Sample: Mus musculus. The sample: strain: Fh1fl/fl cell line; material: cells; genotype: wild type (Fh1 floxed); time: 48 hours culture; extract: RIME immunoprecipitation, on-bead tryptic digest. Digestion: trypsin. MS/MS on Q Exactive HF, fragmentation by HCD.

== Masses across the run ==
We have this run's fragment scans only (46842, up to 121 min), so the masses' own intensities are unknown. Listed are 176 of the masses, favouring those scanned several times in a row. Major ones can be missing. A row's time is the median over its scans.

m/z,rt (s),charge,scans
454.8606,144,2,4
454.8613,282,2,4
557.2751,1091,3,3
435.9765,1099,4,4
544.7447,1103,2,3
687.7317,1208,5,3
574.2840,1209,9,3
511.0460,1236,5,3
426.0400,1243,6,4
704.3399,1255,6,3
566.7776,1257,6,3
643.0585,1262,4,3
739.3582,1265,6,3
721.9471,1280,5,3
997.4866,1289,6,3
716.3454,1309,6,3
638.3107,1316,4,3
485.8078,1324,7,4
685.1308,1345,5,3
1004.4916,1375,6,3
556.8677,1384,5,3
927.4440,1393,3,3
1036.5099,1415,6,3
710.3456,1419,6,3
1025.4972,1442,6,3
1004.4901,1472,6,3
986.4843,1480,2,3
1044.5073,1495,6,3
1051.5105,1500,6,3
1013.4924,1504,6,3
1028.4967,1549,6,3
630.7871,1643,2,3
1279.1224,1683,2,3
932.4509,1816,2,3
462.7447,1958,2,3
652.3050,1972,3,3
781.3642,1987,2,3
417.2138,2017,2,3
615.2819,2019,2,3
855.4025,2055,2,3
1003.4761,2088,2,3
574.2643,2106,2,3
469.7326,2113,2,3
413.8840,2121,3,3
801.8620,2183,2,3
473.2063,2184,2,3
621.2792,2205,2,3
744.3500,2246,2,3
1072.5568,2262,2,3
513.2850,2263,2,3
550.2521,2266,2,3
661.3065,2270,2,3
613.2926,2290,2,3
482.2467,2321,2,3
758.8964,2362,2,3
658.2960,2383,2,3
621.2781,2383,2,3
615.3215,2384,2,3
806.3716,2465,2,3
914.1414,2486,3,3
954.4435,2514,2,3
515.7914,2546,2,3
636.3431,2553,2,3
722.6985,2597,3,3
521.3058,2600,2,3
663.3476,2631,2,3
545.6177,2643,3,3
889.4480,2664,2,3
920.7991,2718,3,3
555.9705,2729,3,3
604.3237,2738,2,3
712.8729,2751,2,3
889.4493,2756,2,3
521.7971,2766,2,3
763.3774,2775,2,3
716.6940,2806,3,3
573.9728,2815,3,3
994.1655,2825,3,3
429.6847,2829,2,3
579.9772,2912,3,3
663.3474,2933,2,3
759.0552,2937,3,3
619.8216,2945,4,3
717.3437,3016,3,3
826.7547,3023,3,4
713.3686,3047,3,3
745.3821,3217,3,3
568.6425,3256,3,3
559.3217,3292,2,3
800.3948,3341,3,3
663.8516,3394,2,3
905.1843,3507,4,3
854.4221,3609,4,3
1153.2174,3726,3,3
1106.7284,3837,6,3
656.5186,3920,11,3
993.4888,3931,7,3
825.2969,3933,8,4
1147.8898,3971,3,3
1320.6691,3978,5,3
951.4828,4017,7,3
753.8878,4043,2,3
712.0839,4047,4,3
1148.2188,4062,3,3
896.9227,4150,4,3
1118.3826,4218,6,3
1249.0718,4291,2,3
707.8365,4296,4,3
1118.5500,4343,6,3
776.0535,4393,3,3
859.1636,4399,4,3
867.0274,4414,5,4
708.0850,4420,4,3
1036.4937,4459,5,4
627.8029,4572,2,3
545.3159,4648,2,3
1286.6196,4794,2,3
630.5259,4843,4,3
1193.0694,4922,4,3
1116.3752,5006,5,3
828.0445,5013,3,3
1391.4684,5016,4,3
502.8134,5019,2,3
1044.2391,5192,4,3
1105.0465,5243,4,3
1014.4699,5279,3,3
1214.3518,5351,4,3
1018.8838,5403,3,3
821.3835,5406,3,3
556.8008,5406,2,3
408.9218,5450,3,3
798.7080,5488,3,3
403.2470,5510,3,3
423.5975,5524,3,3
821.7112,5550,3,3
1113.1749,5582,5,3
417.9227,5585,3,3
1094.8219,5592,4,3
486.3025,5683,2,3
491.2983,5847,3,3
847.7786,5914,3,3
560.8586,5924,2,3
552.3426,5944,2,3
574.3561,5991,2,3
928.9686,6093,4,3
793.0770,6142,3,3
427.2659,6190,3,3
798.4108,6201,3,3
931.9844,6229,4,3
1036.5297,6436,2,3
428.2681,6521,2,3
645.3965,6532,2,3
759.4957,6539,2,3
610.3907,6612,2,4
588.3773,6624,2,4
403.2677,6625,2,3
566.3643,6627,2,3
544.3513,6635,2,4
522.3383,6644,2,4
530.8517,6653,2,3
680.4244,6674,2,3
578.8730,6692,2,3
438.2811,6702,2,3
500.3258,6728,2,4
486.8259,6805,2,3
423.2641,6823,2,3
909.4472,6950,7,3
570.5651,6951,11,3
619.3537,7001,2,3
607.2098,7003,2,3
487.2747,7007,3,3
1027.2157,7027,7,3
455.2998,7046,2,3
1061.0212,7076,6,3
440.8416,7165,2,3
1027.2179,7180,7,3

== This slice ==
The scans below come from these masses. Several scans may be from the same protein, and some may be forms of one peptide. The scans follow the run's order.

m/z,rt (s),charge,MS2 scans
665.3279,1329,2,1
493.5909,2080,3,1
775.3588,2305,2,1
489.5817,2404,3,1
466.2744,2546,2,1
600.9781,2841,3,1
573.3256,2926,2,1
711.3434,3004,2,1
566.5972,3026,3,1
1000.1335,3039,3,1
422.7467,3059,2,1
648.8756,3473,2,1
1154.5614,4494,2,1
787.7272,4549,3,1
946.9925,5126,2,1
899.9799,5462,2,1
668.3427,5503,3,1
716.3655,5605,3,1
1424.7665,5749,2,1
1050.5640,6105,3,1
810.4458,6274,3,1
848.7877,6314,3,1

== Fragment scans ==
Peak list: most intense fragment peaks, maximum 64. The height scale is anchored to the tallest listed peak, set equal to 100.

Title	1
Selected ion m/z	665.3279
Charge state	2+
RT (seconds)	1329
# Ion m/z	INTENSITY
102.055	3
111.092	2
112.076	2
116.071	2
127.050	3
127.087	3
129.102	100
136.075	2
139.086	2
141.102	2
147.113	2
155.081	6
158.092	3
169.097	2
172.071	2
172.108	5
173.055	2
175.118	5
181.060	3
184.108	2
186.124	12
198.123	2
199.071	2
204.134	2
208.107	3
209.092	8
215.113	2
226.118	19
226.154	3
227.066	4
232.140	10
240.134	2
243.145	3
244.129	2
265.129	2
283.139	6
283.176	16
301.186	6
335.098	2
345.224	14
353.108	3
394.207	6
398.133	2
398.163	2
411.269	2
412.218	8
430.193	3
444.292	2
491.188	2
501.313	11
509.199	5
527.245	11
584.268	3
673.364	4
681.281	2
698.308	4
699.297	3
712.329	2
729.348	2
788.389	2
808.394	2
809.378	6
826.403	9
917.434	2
Fragment matches: 129.10 = y1-H2O+, 136.08 = imm(Y), 147.11 = y1+, 226.12 = b2-NH3+, 243.15 = b2+, 712.33 = y6-NH3+, 729.35 = y6+, 808.39 = y7-H2O+, 809.38 = y7-NH3+, 826.40 = y7+, 917.43 = b8-H2O+
Best match: KNFNPGNYFTK
Confidence: 0.90
From: Semenoclotin (Q62216)

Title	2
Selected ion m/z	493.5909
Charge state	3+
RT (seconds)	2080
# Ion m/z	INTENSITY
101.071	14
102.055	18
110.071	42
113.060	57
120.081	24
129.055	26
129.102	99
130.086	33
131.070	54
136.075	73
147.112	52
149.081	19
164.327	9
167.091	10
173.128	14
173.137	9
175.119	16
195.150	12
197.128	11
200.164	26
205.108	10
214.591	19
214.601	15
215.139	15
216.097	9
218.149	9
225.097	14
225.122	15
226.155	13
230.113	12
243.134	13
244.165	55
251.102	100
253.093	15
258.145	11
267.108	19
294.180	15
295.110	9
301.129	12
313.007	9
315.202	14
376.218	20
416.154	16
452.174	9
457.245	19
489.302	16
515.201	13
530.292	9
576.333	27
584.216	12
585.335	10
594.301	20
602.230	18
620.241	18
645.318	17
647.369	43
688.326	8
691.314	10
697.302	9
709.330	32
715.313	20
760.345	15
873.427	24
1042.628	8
Fragment matches: 101.07 = imm(Q), 102.06 = a1+, 110.07 = imm(H), 129.10 = y1-H2O+, 130.09 = y1-NH3+, 147.11 = y1+, 258.15 = y2-NH3+, 267.11 = b2+, 376.22 = y3+, 489.30 = y4+, 515.20 = b4-H2O+, 576.33 = y5+, 602.23 = b5-H2O+, 620.24 = b5+, 647.37 = y6+, 715.31 = b6-H2O+
Best match: EHHESIVASLTQK
Confidence: 0.99
From: Centrosomal protein of 152 kDa (Cep152, A2AUM9)

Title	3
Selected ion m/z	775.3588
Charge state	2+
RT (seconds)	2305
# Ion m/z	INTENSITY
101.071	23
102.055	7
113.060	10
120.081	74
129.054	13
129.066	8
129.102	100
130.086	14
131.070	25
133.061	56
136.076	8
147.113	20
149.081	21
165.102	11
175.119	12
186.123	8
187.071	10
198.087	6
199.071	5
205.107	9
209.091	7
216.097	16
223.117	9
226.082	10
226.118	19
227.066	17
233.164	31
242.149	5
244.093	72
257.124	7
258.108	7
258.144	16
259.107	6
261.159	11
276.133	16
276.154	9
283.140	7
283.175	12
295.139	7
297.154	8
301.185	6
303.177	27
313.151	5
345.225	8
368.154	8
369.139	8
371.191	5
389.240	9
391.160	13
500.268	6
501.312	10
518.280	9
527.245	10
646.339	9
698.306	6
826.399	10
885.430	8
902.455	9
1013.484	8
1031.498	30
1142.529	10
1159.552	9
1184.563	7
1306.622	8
Fragment matches: 101.07 = imm(Q), 102.06 = imm(E), 120.08 = imm(F), 129.10 = y1-H2O+, 130.09 = y1-NH3+, 147.11 = y1+, 216.10 = a2+, 226.08 = b2-H2O+, 227.07 = b2-NH3+, 244.09 = b2+, 258.14 = y2-H2O+, 276.15 = y2+, 371.19 = int(QEL), 389.24 = y3+, 391.16 = b3+, 500.27 = y4-H2O+, 518.28 = y4+, 646.34 = y5+, 885.43 = y7-NH3+, 902.46 = y7+, 1013.48 = y8-H2O+, 1031.50 = y8+, 1142.53 = y9-NH3+, 1159.55 = y9+, 1306.62 = y10+
Best match: DQFQEQQQELEK
Confidence: 0.99
From: Pericentrin (Pcnt, P48725)

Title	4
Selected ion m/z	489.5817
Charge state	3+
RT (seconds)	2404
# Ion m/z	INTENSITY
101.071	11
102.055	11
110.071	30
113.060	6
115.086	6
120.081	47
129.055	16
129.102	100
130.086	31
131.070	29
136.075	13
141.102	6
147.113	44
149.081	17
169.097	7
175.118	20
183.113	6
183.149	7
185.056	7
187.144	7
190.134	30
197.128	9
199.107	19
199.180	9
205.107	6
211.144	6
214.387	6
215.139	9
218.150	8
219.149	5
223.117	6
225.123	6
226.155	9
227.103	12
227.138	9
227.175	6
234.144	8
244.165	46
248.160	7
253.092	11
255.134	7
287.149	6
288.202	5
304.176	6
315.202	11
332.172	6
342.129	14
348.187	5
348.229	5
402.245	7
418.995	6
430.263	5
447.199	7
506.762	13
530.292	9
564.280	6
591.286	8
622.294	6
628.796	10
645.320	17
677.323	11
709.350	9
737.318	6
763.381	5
Fragment matches: 102.06 = imm(E), 120.08 = imm(F), 129.10 = y1-H2O+, 130.09 = y1-NH3+, 136.08 = imm(Y), 147.11 = y1+, 183.15 = a2+, 211.14 = b2+, 225.12 = y5++, 234.14 = y2+, 342.13 = int(PED), 348.19 = y4+, 506.76 = y9++, 564.28 = y10++, 628.80 = y11++, 677.32 = y12++, 709.35 = y7+
Best match: LPEDFRPYTGGSK
Confidence: 0.99
From: Centrosomal protein of 152 kDa (Cep152, A2AUM9)

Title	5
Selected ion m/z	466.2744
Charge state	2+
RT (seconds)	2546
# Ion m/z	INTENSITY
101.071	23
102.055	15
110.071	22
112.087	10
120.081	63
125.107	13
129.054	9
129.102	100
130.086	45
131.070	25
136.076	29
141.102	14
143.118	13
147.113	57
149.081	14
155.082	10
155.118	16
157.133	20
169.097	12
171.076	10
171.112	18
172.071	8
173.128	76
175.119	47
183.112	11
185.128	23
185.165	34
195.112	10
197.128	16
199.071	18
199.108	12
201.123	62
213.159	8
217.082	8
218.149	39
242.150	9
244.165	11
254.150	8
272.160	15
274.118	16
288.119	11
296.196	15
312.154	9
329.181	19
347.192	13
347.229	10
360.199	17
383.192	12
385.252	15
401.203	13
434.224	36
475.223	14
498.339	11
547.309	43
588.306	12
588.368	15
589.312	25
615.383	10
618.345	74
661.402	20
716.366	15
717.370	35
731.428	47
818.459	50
Fragment matches: 102.06 = imm(E), 129.10 = y1-H2O+, 130.09 = y1-NH3+, 147.11 = y1+, 173.13 = a2+, 183.11 = b2-H2O+, 201.12 = b2+, 218.15 = y2+, 254.15 = int(SLA-H2O), 272.16 = int(SLA), 288.12 = int(SEA), 296.20 = b3-H2O+, 329.18 = y3-H2O+, 347.19 = y3+, 401.20 = int(ALSE), 434.22 = y4+, 547.31 = y5+, 618.35 = y6+, 731.43 = y7+, 818.46 = y8+
Best match: LSLALSEAK
Confidence: 0.99
From: Centrosomal protein of 152 kDa (Cep152, A2AUM9)

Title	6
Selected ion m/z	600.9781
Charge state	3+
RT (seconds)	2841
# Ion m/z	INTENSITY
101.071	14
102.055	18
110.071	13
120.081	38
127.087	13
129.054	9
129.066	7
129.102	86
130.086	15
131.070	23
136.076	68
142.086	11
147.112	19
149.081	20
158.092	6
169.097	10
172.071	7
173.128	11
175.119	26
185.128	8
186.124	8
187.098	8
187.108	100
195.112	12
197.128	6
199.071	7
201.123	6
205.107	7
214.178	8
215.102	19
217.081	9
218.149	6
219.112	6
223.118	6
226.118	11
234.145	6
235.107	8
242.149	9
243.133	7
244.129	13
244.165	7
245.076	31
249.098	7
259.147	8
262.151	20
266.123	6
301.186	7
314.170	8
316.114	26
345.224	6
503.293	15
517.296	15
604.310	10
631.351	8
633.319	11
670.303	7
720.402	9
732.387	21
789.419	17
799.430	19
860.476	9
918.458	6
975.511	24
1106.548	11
Fragment matches: 101.07 = a1+, 102.06 = imm(E), 110.07 = imm(H), 136.08 = imm(Y), 158.09 = y1-NH3+, 175.12 = y1+, 249.10 = b2-NH3+, 266.12 = b2+, 503.29 = y4+, 604.31 = b5-NH3+, 631.35 = y5+, 720.40 = b6+, 789.42 = y7+, 918.46 = y8+
Best match: QHLLEVYEGTQSQLR
Confidence: 0.99
From: Centrosomal protein of 152 kDa (Cep152, A2AUM9)

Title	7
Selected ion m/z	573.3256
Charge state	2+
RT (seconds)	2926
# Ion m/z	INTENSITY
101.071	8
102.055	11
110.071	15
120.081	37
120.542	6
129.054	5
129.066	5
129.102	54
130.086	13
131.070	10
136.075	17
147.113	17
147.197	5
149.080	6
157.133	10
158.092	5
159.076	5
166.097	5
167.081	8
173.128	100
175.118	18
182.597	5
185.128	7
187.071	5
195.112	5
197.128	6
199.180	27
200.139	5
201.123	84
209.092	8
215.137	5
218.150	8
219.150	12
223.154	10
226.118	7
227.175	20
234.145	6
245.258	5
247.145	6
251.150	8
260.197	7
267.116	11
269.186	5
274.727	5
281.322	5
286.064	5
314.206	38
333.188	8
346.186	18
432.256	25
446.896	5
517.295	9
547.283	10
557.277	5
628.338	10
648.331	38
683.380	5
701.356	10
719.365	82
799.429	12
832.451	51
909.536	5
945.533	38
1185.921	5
Fragment matches: 157.13 = int(LA-CO), 158.09 = y1-NH3+, 159.08 = int(AS), 173.13 = a2+, 175.12 = y1+, 185.13 = int(LA), 199.18 = int(IL-CO), 201.12 = b2+, 227.18 = int(IL), 314.21 = b3+, 333.19 = y3+, 432.26 = y4+, 547.28 = y5+, 648.33 = y6+, 701.36 = y7-H2O+, 719.37 = y7+, 832.45 = y8+, 945.53 = y9+
Best match: SILLATDVASR
Confidence: 0.99
From: Probable ATP-dependent RNA helicase DDX47 (Ddx47, Q9CWX9)

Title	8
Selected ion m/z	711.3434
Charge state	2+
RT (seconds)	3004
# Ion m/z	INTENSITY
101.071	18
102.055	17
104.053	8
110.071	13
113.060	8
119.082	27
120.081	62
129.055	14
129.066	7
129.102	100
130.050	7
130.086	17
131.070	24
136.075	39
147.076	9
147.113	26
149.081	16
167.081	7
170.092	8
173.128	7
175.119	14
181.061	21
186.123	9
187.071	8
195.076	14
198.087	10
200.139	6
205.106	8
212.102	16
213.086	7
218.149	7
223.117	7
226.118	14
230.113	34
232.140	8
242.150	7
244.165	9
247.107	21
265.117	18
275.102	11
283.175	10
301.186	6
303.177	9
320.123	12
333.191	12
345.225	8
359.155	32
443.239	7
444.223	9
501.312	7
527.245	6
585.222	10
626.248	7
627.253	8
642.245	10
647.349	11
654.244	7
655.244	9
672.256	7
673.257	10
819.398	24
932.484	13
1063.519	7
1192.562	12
Fragment matches: 101.07 = imm(Q), 102.06 = imm(E), 104.05 = imm(M), 129.10 = y1-H2O+, 130.09 = y1-NH3+, 147.11 = y1+, 212.10 = b2-H2O+, 213.09 = b2-NH3+, 230.11 = b2+, 333.19 = y2+, 359.16 = b3+, 443.24 = y3-H2O+, 444.22 = y3-NH3+, 647.35 = y5+, 819.40 = y7+, 932.48 = y8+, 1063.52 = y9+, 1192.56 = y10+
Best match: TQEMLGDSVQWK
Confidence: 0.99
From: Centrosomal protein of 152 kDa (Cep152, A2AUM9)

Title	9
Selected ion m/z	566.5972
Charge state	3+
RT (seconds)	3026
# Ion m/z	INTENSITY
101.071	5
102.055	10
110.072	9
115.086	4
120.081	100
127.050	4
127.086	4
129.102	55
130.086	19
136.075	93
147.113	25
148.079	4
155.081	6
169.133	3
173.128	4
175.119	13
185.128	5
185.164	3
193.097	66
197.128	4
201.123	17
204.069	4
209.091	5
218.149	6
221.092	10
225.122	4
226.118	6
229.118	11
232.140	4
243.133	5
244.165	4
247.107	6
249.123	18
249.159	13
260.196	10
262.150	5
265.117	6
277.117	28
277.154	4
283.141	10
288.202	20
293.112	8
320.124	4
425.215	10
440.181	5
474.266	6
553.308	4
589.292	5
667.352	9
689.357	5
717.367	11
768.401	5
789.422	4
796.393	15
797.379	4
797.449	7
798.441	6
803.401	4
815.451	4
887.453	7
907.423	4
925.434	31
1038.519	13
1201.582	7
Fragment matches: 102.06 = imm(E), 120.08 = imm(F), 136.08 = imm(Y), 175.12 = y1+, 193.10 = a2+, 221.09 = b2+, 225.12 = int(IE-H2O), 243.13 = int(IE), 249.12 = int(FE-CO), 262.15 = y2+, 265.12 = int(EY-CO), 277.12 = int(FE), 277.15 = y4++, 293.11 = int(EY), 425.22 = y3+, 440.18 = int(YFE), 553.31 = y4+, 667.35 = y5+, 796.39 = y6+, 907.42 = y7-H2O+, 925.43 = y7+, 1038.52 = y8+, 1201.58 = y9+
Best match: GYFEYIEENKYSR
Confidence: 0.99
From: Heterogeneous nuclear ribonucleoprotein U (Hnrnpu, Q8VEK3)

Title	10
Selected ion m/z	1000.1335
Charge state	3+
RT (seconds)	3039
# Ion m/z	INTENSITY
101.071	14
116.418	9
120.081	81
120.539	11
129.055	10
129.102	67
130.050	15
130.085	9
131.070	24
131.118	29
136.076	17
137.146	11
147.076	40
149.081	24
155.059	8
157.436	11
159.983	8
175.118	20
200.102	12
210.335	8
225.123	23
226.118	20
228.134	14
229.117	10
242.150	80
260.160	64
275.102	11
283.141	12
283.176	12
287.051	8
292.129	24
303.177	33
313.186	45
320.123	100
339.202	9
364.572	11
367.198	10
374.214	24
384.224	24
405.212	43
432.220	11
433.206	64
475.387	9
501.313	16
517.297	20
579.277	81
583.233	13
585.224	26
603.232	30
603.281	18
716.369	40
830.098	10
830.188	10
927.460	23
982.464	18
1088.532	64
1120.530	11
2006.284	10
Fragment matches: 101.07 = imm(Q), 175.12 = y1+, 200.10 = int(AAG), 225.12 = b2-NH3+, 228.13 = int(LGG), 242.15 = b2+, 303.18 = y3+, 313.19 = b3+, 367.20 = b4-NH3+, 374.21 = y4+, 384.22 = b4+, 603.28 = y7+, 716.37 = y8+, 927.46 = y10-NH3+, 1088.53 = y12+
Best match: LQAALDNEAGGRPAM[+15.9949]EPGN[+0.9840]GSLDLGGDAAGR isolated at M+1
Confidence: 0.55
Close rivals: LQAALDN[+0.9840]EAGGRPAM[+15.9949]EPGN[+0.9840]GSLDLGGDAAGR (confidence 0.20); LQAALDN[+0.9840]EAGGRPAM[+15.9949]EPGNGSLDLGGDAAGR isolated at M+1 (confidence 0.05)
Either deamidation, or the instrument picked a heavier isotope.
From: Heterogeneous nuclear ribonucleoprotein U (Hnrnpu, Q8VEK3)

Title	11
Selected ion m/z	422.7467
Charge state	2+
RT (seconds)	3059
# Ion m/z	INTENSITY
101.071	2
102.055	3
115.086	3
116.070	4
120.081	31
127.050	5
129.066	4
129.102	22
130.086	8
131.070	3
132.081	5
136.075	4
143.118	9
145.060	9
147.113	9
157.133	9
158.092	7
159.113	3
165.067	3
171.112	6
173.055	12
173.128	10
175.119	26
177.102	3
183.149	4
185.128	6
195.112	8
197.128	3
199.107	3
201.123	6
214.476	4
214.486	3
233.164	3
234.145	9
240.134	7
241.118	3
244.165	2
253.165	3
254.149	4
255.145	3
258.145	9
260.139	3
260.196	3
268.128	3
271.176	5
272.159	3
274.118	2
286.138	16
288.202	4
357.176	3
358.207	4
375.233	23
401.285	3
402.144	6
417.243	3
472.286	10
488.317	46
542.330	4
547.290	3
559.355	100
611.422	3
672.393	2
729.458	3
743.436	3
Fragment matches: 143.12 = int(GL-CO), 145.06 = a2+, 157.13 = int(LA-CO), 158.09 = y1-NH3+, 171.11 = int(GL), 173.06 = b2+, 173.13 = int(LS-CO), 175.12 = y1+, 185.13 = int(LA), 201.12 = int(LS), 254.15 = int(ALS-H2O), 258.15 = a3+, 268.13 = b3-H2O+, 271.18 = y2-NH3+, 272.16 = int(ALS), 286.14 = b3+, 288.20 = y2+, 357.18 = b4+, 358.21 = y3-NH3+, 375.23 = y3+, 488.32 = y4+, 542.33 = y5-NH3+, 559.36 = y5+, 729.46 = y7+
Best match: DGLALSLR
Confidence: 0.99
From: Centrosomal protein of 152 kDa (Cep152, A2AUM9)

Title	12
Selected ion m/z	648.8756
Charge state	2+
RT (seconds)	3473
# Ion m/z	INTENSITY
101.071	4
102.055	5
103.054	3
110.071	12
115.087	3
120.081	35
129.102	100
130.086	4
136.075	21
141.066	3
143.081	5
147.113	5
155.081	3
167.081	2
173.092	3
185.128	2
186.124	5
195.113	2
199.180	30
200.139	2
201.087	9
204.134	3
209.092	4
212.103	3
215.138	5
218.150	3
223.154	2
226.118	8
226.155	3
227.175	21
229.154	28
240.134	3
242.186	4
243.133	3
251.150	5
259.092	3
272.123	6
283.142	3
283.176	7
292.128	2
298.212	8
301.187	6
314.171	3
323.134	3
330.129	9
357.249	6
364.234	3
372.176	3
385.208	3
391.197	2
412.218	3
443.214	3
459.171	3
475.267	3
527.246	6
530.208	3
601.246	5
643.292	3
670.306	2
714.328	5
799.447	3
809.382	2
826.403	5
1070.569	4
Fragment matches: 102.06 = imm(E), 199.18 = a2+, 227.18 = b2+, 229.15 = y2+, 272.12 = int(AAE), 298.21 = b3+, 330.13 = int(EAE), 357.25 = y3+, 372.18 = int(EEL), 385.21 = int(LAAE), 443.21 = int(AEEL), 459.17 = int(EAEE), 799.45 = y7+, 1070.57 = y10+
Best match: LLAAEAEELKPL
Confidence: 0.55
From: Sterol O-acyltransferase 1 (Soat1, Q61263), if the peptide is right

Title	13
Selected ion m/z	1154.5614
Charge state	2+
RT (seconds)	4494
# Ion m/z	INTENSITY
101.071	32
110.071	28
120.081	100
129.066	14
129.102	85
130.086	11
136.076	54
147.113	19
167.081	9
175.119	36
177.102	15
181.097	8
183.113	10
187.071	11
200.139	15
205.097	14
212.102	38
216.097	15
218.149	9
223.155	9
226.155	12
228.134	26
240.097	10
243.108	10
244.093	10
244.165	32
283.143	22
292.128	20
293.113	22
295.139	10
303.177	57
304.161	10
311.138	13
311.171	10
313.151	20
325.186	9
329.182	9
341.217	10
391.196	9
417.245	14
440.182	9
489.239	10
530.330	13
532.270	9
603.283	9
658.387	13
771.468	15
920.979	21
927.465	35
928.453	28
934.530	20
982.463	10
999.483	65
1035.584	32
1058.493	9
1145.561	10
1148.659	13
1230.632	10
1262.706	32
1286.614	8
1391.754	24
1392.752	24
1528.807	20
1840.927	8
Fragment matches: 101.07 = imm(Q), 110.07 = imm(H), 120.08 = imm(F), 136.08 = imm(Y), 175.12 = y1+, 177.10 = a2+, 205.10 = b2+, 295.14 = int(PNT-H2O), 304.16 = y2+, 311.17 = int(NLT-H2O), 313.15 = int(PNT), 329.18 = int(NLT), 417.25 = y3+, 530.33 = y4+, 658.39 = y5+, 771.47 = y6+, 920.98 = y15++, 934.53 = y7+, 1035.58 = y8+, 1058.49 = b18-NH3++, 1145.56 = p-NH3++, 1148.66 = y9+, 1262.71 = y10+, 1391.75 = y11+, 1392.75 = y11+ 13C, 1528.81 = y12+
Best match: GFFDPNTHENLTYLQLLQ[+0.9840]R isolated at M+1
Confidence: 0.70
From: Epiplakin (Eppk1, Q8R0W0), if the peptide is right

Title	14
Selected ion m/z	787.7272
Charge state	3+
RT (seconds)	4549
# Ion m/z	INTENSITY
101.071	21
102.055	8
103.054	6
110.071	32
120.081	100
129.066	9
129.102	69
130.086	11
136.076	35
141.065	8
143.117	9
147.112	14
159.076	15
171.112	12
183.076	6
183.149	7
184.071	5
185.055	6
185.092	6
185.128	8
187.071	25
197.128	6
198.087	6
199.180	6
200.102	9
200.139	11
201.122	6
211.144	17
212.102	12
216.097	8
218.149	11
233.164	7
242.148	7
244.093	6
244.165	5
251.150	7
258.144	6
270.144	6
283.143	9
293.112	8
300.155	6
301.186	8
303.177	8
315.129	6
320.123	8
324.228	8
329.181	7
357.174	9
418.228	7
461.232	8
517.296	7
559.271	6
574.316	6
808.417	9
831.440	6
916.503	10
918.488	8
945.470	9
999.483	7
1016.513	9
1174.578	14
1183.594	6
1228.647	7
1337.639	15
Fragment matches: 101.07 = int(GA-CO), 102.06 = imm(E), 110.07 = imm(H), 120.08 = imm(F), 129.07 = int(GA), 129.10 = y1-H2O+, 130.09 = y1-NH3+, 136.08 = imm(Y), 143.12 = int(LG-CO), 147.11 = y1+, 159.08 = a2+, 171.11 = int(LG), 183.15 = int(PL-CO), 185.13 = int(AL), 187.07 = b2+, 198.09 = int(AGS-H2O), 211.14 = int(PL), 216.10 = int(AGS), 242.15 = int(ALG), 258.14 = y2-H2O+, 300.16 = b3+, 315.13 = int(GGAE), 324.23 = int(PLL), 329.18 = y3-H2O+, 357.17 = b4+, 461.23 = y5+, 574.32 = y6+, 808.42 = y8+, 945.47 = y9+, 999.48 = y10-NH3+, 1016.51 = y10+, 1174.58 = y12+, 1337.64 = y13+
Best match: DALGAGSEPLLYSAAHSFLGGAEK
Confidence: 0.90
From: Centrosomal protein of 152 kDa (Cep152, A2AUM9)

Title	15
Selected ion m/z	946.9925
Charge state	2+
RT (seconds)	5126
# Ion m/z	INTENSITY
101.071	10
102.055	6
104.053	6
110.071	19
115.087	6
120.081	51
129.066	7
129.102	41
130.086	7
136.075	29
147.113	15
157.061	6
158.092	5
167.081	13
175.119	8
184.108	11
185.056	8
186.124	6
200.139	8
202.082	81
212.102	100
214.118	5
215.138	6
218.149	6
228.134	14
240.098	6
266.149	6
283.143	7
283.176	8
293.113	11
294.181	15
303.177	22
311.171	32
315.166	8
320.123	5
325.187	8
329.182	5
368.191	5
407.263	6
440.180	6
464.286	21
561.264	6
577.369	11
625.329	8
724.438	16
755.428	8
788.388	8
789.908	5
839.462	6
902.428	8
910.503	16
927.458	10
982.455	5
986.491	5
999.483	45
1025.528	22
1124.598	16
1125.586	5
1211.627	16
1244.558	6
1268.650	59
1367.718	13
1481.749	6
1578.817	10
Fragment matches: 120.08 = imm(F), 129.10 = y1-H2O+, 130.09 = y1-NH3+, 147.11 = y1+, 184.11 = int(PN-CO), 185.06 = b2-NH3+, 186.12 = int(NV-CO), 200.14 = int(NL-CO), 202.08 = b2+, 212.10 = int(PN), 214.12 = int(NV), 228.13 = int(NL), 294.18 = y2+, 311.17 = int(PNV), 315.17 = b3+, 325.19 = int(NLP), 368.19 = int(PNVG), 407.26 = y3+, 464.29 = y4+, 577.37 = y5+, 625.33 = b6+, 724.44 = y6+, 789.91 = y15++, 839.46 = y7+, 910.50 = y8+, 1025.53 = y9+, 1124.60 = y10+, 1211.63 = y11+, 1268.65 = y12+, 1367.72 = y13+, 1481.75 = y14+, 1578.82 = y15+
Best match: SNLPNVGSVDADFLGLFK
Confidence: 0.99
From: Crystallin beta-gamma domain containing 1 (Crybg1, A0A0G2JG52)

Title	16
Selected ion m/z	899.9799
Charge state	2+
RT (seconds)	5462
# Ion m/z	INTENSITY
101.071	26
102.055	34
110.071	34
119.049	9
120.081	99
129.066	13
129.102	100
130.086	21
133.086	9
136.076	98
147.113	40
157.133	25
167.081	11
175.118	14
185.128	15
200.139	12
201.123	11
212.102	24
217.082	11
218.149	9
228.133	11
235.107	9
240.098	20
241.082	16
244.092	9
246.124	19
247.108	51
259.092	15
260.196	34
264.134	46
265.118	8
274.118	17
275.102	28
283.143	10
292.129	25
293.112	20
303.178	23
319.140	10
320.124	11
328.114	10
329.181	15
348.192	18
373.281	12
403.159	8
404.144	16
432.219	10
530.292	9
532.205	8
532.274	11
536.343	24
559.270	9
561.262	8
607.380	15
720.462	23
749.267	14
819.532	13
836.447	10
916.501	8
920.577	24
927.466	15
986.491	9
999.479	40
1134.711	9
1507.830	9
Fragment matches: 101.07 = a1+, 102.06 = imm(E), 129.10 = y1-H2O+, 130.09 = y1-NH3+, 136.08 = imm(Y), 147.11 = y1+, 260.20 = y2+, 264.13 = a2+, 274.12 = b2-H2O+, 275.10 = b2-NH3+, 292.13 = b2+, 348.19 = int(LAY), 373.28 = y3+, 403.16 = b3-H2O+, 404.14 = b3-NH3+, 532.21 = b4-H2O+, 536.34 = y4+, 607.38 = y5+, 720.46 = y6+, 749.27 = b6-NH3+, 819.53 = y7+, 920.58 = y8+, 1134.71 = y10+, 1507.83 = y13+
Best match: QYEEDTLTVLAYLLK
Confidence: 0.99
From: Centrosomal protein of 152 kDa (Cep152, A2AUM9)

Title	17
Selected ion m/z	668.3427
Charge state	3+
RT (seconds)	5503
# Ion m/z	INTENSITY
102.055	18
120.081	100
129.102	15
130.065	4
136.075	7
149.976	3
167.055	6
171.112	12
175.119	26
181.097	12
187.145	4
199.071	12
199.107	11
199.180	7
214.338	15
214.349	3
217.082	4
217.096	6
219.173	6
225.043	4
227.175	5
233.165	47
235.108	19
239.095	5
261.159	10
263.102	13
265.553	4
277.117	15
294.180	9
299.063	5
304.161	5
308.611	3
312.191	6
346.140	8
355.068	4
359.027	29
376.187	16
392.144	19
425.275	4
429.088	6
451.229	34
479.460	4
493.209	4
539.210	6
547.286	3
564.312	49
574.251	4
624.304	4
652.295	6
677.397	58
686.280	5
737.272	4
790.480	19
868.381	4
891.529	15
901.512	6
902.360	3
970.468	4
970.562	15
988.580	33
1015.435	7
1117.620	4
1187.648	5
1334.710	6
Fragment matches: 102.06 = imm(E), 120.08 = imm(F), 171.11 = int(PT-CO), 175.12 = y1+, 181.10 = int(PT-H2O), 199.07 = int(SE-H2O), 199.11 = int(PT), 199.18 = int(II-CO), 217.08 = int(SE), 217.10 = int(FS-H2O), 227.18 = int(II), 233.17 = a2+, 235.11 = int(FS), 261.16 = b2+, 263.10 = int(DF), 277.12 = int(FE), 294.18 = int(PTI-H2O), 304.16 = y2+, 312.19 = int(PTI), 376.19 = b3+, 392.14 = int(DFE), 425.28 = int(PTII), 451.23 = y3+, 539.21 = int(DFEF), 547.29 = y4-NH3+, 564.31 = y4+, 624.30 = a5+, 652.30 = b5+, 677.40 = y5+, 790.48 = y6+, 868.38 = b7-H2O+, 891.53 = y7+, 970.56 = y8-H2O+, 988.58 = y8+, 1015.44 = b8+, 1117.62 = y9+
Best match: FIDFEFSEPTIILFER
Confidence: 0.99
From: Crystallin beta-gamma domain containing 1 (Crybg1, A0A0G2JG52)

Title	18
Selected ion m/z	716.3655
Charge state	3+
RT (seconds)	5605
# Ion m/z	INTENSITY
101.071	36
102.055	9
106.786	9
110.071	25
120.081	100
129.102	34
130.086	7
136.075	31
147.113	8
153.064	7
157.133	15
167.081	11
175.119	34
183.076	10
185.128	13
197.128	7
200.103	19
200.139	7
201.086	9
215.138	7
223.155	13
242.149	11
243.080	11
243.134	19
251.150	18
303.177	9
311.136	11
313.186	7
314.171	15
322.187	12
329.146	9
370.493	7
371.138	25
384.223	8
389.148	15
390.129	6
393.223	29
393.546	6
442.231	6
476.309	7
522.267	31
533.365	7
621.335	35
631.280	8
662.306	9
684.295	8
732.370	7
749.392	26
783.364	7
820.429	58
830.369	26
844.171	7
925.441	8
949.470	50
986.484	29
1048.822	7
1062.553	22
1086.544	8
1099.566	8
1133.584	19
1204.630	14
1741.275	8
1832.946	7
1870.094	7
Fragment matches: 101.07 = imm(Q), 102.06 = a1+, 120.08 = imm(F), 157.13 = int(IA-CO), 175.12 = y1+, 183.08 = int(EA-H2O), 185.13 = int(IA), 200.10 = int(AQ), 201.09 = int(EA), 215.14 = int(LE-CO), 242.15 = int(QL), 243.08 = b2-H2O+, 243.13 = int(LE), 311.14 = int(EAQ-H2O), 313.19 = int(AQI), 314.17 = int(LEA), 322.19 = y2+, 329.15 = int(EAQ), 371.14 = b3-H2O+, 384.22 = int(AQIA), 389.15 = b3+, 393.22 = y3+, 442.23 = int(QLEA), 522.27 = y4+, 621.34 = y5+, 631.28 = b5+, 684.30 = b6-H2O+, 732.37 = y6-NH3+, 749.39 = y6+, 820.43 = y7+, 830.37 = b7+, 925.44 = b8-H2O+, 949.47 = y8+, 1062.55 = y9+, 1133.58 = y10+, 1204.63 = y11+
Best match: EMQLEAQIAALEAQVEAFR
Confidence: 0.99
From: Centrosomal protein of 152 kDa (Cep152, A2AUM9)

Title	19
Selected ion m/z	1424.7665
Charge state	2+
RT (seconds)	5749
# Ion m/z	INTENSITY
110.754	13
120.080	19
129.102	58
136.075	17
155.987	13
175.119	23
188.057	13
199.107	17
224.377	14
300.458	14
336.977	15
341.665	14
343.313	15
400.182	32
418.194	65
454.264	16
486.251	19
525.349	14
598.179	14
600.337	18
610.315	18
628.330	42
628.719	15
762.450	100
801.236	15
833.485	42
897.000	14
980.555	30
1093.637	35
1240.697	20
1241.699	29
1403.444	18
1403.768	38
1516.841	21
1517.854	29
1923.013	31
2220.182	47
Fragment matches: 120.08 = imm(F), 136.08 = imm(Y), 175.12 = y1+, 199.11 = int(PT), 400.18 = b4-H2O+, 418.19 = b4+, 454.26 = int(KDPL), 600.34 = a6+, 610.32 = b6-H2O+, 628.33 = b6+, 762.45 = y6+, 833.49 = y7+, 980.56 = y8+, 1093.64 = y9+, 1240.70 = y10+, 1241.70 = y10+ 13C, 1403.77 = y11+, 1516.84 = y12+, 1517.85 = y12+ 13C, 1923.01 = y15+, 2220.18 = y18+
Best match: SSKDPLPTVN[+0.9840]QYLYFLFAPTLIYR isolated at M+1
Confidence: 0.65
Close rivals: SSKDPLPTVNQ[+0.9840]YLYFLFAPTLIYR isolated at M+1 (confidence 0.20); SSKDPLPTVNQYLYFLFAPTLIYR isolated at M+2 (confidence 0.05)
Either deamidation, or the instrument picked a heavier isotope.
From: Sterol O-acyltransferase 1 (Soat1, Q61263)

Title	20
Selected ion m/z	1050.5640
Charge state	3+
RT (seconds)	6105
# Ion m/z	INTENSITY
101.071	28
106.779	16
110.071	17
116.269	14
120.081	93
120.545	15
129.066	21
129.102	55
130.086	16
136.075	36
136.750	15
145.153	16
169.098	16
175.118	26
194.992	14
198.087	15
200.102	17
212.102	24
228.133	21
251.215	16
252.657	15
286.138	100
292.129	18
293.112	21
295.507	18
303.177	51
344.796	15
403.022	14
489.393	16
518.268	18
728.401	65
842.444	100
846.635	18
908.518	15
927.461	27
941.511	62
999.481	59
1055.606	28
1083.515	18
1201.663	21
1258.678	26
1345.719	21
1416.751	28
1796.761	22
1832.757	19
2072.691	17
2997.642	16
Fragment matches: 101.07 = imm(Q), 120.08 = imm(F), 175.12 = y1+, 200.10 = int(AQ), 212.10 = int(NP), 228.13 = int(QV), 286.14 = b3+, 292.13 = int(SGF), 303.18 = y2+, 518.27 = y4+, 728.40 = y6+, 842.44 = y7+, 941.51 = y8+, 1201.66 = y10+, 1258.68 = y11+, 1345.72 = y12+, 1416.75 = y13+
Best match: DGLLPTGLGQQLLEAQVASGFLVNPLTNQR
Confidence: 0.90
From: Epiplakin (Eppk1, Q8R0W0)

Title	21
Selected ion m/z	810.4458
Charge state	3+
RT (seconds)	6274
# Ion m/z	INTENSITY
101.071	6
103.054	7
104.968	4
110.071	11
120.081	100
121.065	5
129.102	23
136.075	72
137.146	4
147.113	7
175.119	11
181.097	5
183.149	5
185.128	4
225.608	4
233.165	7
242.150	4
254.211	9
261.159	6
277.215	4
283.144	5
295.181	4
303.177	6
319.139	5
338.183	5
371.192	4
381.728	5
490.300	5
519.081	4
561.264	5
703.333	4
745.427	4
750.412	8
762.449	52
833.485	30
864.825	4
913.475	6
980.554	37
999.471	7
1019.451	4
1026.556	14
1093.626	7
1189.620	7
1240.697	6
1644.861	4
Fragment matches: 101.07 = imm(Q), 120.08 = imm(F), 136.08 = imm(Y), 175.12 = y1+, 183.15 = a2+, 233.17 = int(FL-CO), 261.16 = int(FL), 338.18 = y2+, 381.73 = y6++, 490.30 = b5-H2O+, 745.43 = y6-NH3+, 750.41 = b7+, 762.45 = y6+, 833.49 = y7+, 913.48 = b8+, 980.55 = y8+, 1026.56 = b9+, 1189.62 = b10+, 1240.70 = y10+
Best match: PLPTVNQYLYFLFAPTLIYR
Confidence: 0.99
From: Sterol O-acyltransferase 1 (Soat1, Q61263)

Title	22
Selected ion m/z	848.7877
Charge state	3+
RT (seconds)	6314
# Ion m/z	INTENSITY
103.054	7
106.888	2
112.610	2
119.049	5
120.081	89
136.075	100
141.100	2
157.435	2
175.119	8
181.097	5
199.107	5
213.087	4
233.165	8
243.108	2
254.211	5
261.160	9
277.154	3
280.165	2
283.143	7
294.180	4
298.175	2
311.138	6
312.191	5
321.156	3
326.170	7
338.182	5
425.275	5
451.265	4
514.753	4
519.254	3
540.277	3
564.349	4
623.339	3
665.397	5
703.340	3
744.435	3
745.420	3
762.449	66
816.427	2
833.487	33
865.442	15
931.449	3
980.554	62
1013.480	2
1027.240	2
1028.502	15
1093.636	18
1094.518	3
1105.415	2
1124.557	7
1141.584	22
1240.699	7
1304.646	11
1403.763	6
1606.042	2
Against scan 21, this peptide measures about 115.03 Da heavier. Shared peaks include scan 21's y1+, y2+, y6+, y7+, y8+ and y10+. Shifted by that mass: that scan's b7+ to 865.44 (b8+ here), b8+ to 1028.50 (b9+ here), b9+ to 1141.58 (b10+ here), b10+ to 1304.65 (b11+ here).
Fragment matches: 120.08 = imm(F), 136.08 = imm(Y), 175.12 = y1+, 181.10 = int(PT-H2O), 199.11 = int(PT), 213.09 = b2+, 233.17 = int(FL-CO), 243.11 = int(NQ), 261.16 = int(FL), 277.15 = int(YL), 283.14 = int(YF-CO), 294.18 = int(LPT-H2O), 298.18 = a3+, 311.14 = int(YF), 312.19 = int(LPT), 321.16 = y2-NH3+, 326.17 = b3+, 338.18 = y2+, 425.28 = int(PTLI), 451.27 = y3+, 519.25 = int(NQYL), 540.28 = int(PTVNQ), 564.35 = y4+, 623.34 = b6+, 665.40 = y5+, 703.34 = int(PTVNQY), 744.44 = y6-H2O+, 745.42 = y6-NH3+, 762.45 = y6+, 833.49 = y7+, 865.44 = b8+, 980.55 = y8+, 1028.50 = b9+, 1093.64 = y9+, 1124.56 = b10-NH3+, 1141.58 = b10+, 1240.70 = y10+, 1304.65 = b11+, 1403.76 = y11+
Best match: DPLPTVNQYLYFLFAPTLIYR
Confidence: 0.99
From: Sterol O-acyltransferase 1 (Soat1, Q61263)

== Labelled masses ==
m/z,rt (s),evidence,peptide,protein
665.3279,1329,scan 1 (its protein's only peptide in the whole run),KNFNPGNYFTK,Semenoclotin (Q62216) (rests on one peptide)
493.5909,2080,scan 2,EHHESIVASLTQK,Cep152
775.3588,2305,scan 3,DQFQEQQQELEK,Pcnt
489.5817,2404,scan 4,LPEDFRPYTGGSK,Cep152
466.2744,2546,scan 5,LSLALSEAK,Cep152
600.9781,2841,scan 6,QHLLEVYEGTQSQLR,Cep152
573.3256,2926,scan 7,SILLATDVASR,Ddx47
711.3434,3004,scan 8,TQEMLGDSVQWK,Cep152
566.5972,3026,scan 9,GYFEYIEENKYSR,Hnrnpu
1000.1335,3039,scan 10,LQAALDNEAGGRPAM[+15.9949]EPGN[+0.9840]GSLDLGGDAAGR isolated at M+1 (uncertain),Hnrnpu
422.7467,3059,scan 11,DGLALSLR,Cep152
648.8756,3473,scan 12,LLAAEAEELKPL (uncertain),"Soat1, if the peptide is right"
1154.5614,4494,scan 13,GFFDPNTHENLTYLQLLQ[+0.9840]R isolated at M+1 (uncertain),"Eppk1, if the peptide is right"
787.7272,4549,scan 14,DALGAGSEPLLYSAAHSFLGGAEK,Cep152
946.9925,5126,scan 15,SNLPNVGSVDADFLGLFK,Crybg1
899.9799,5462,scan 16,QYEEDTLTVLAYLLK,Cep152
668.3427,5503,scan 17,FIDFEFSEPTIILFER,Crybg1
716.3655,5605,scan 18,EMQLEAQIAALEAQVEAFR,Cep152
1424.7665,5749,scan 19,SSKDPLPTVN[+0.9840]QYLYFLFAPTLIYR isolated at M+1 (uncertain),Soat1
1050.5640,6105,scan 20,DGLLPTGLGQQLLEAQVASGFLVNPLTNQR,Eppk1
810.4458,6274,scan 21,PLPTVNQYLYFLFAPTLIYR,Soat1
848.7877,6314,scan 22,DPLPTVNQYLYFLFAPTLIYR,Soat1

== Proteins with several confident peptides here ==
- Scans 2, 4, 5, 6, 8, 11, 14, 16 and 18: 9 peptides of Centrosomal protein of 152 kDa (Cep152, A2AUM9). These scans cover residues 134-146, 271-278, 291-309, 347-359, 689-703, 929-937, 1071-1085, 1521-1544 and 1632-1643 of its 1736 residues.
- Scans 9 and 10: 2 peptides of Heterogeneous nuclear ribonucleoprotein U (Hnrnpu, Q8VEK3). These scans cover residues 38-68 and 232-244 of its 800 residues.
- Scans 15 and 17: 2 peptides of Crystallin beta-gamma domain containing 1 (Crybg1, A0A0G2JG52). These scans cover residues 1317-1334 and 1838-1853 of its 2065 residues.
- Scans 19, 21 and 22: 3 peptides of Sterol O-acyltransferase 1 (Soat1, Q61263). These scans cover residues 276-299 of its 540 residues. Scan 12 may belong here too.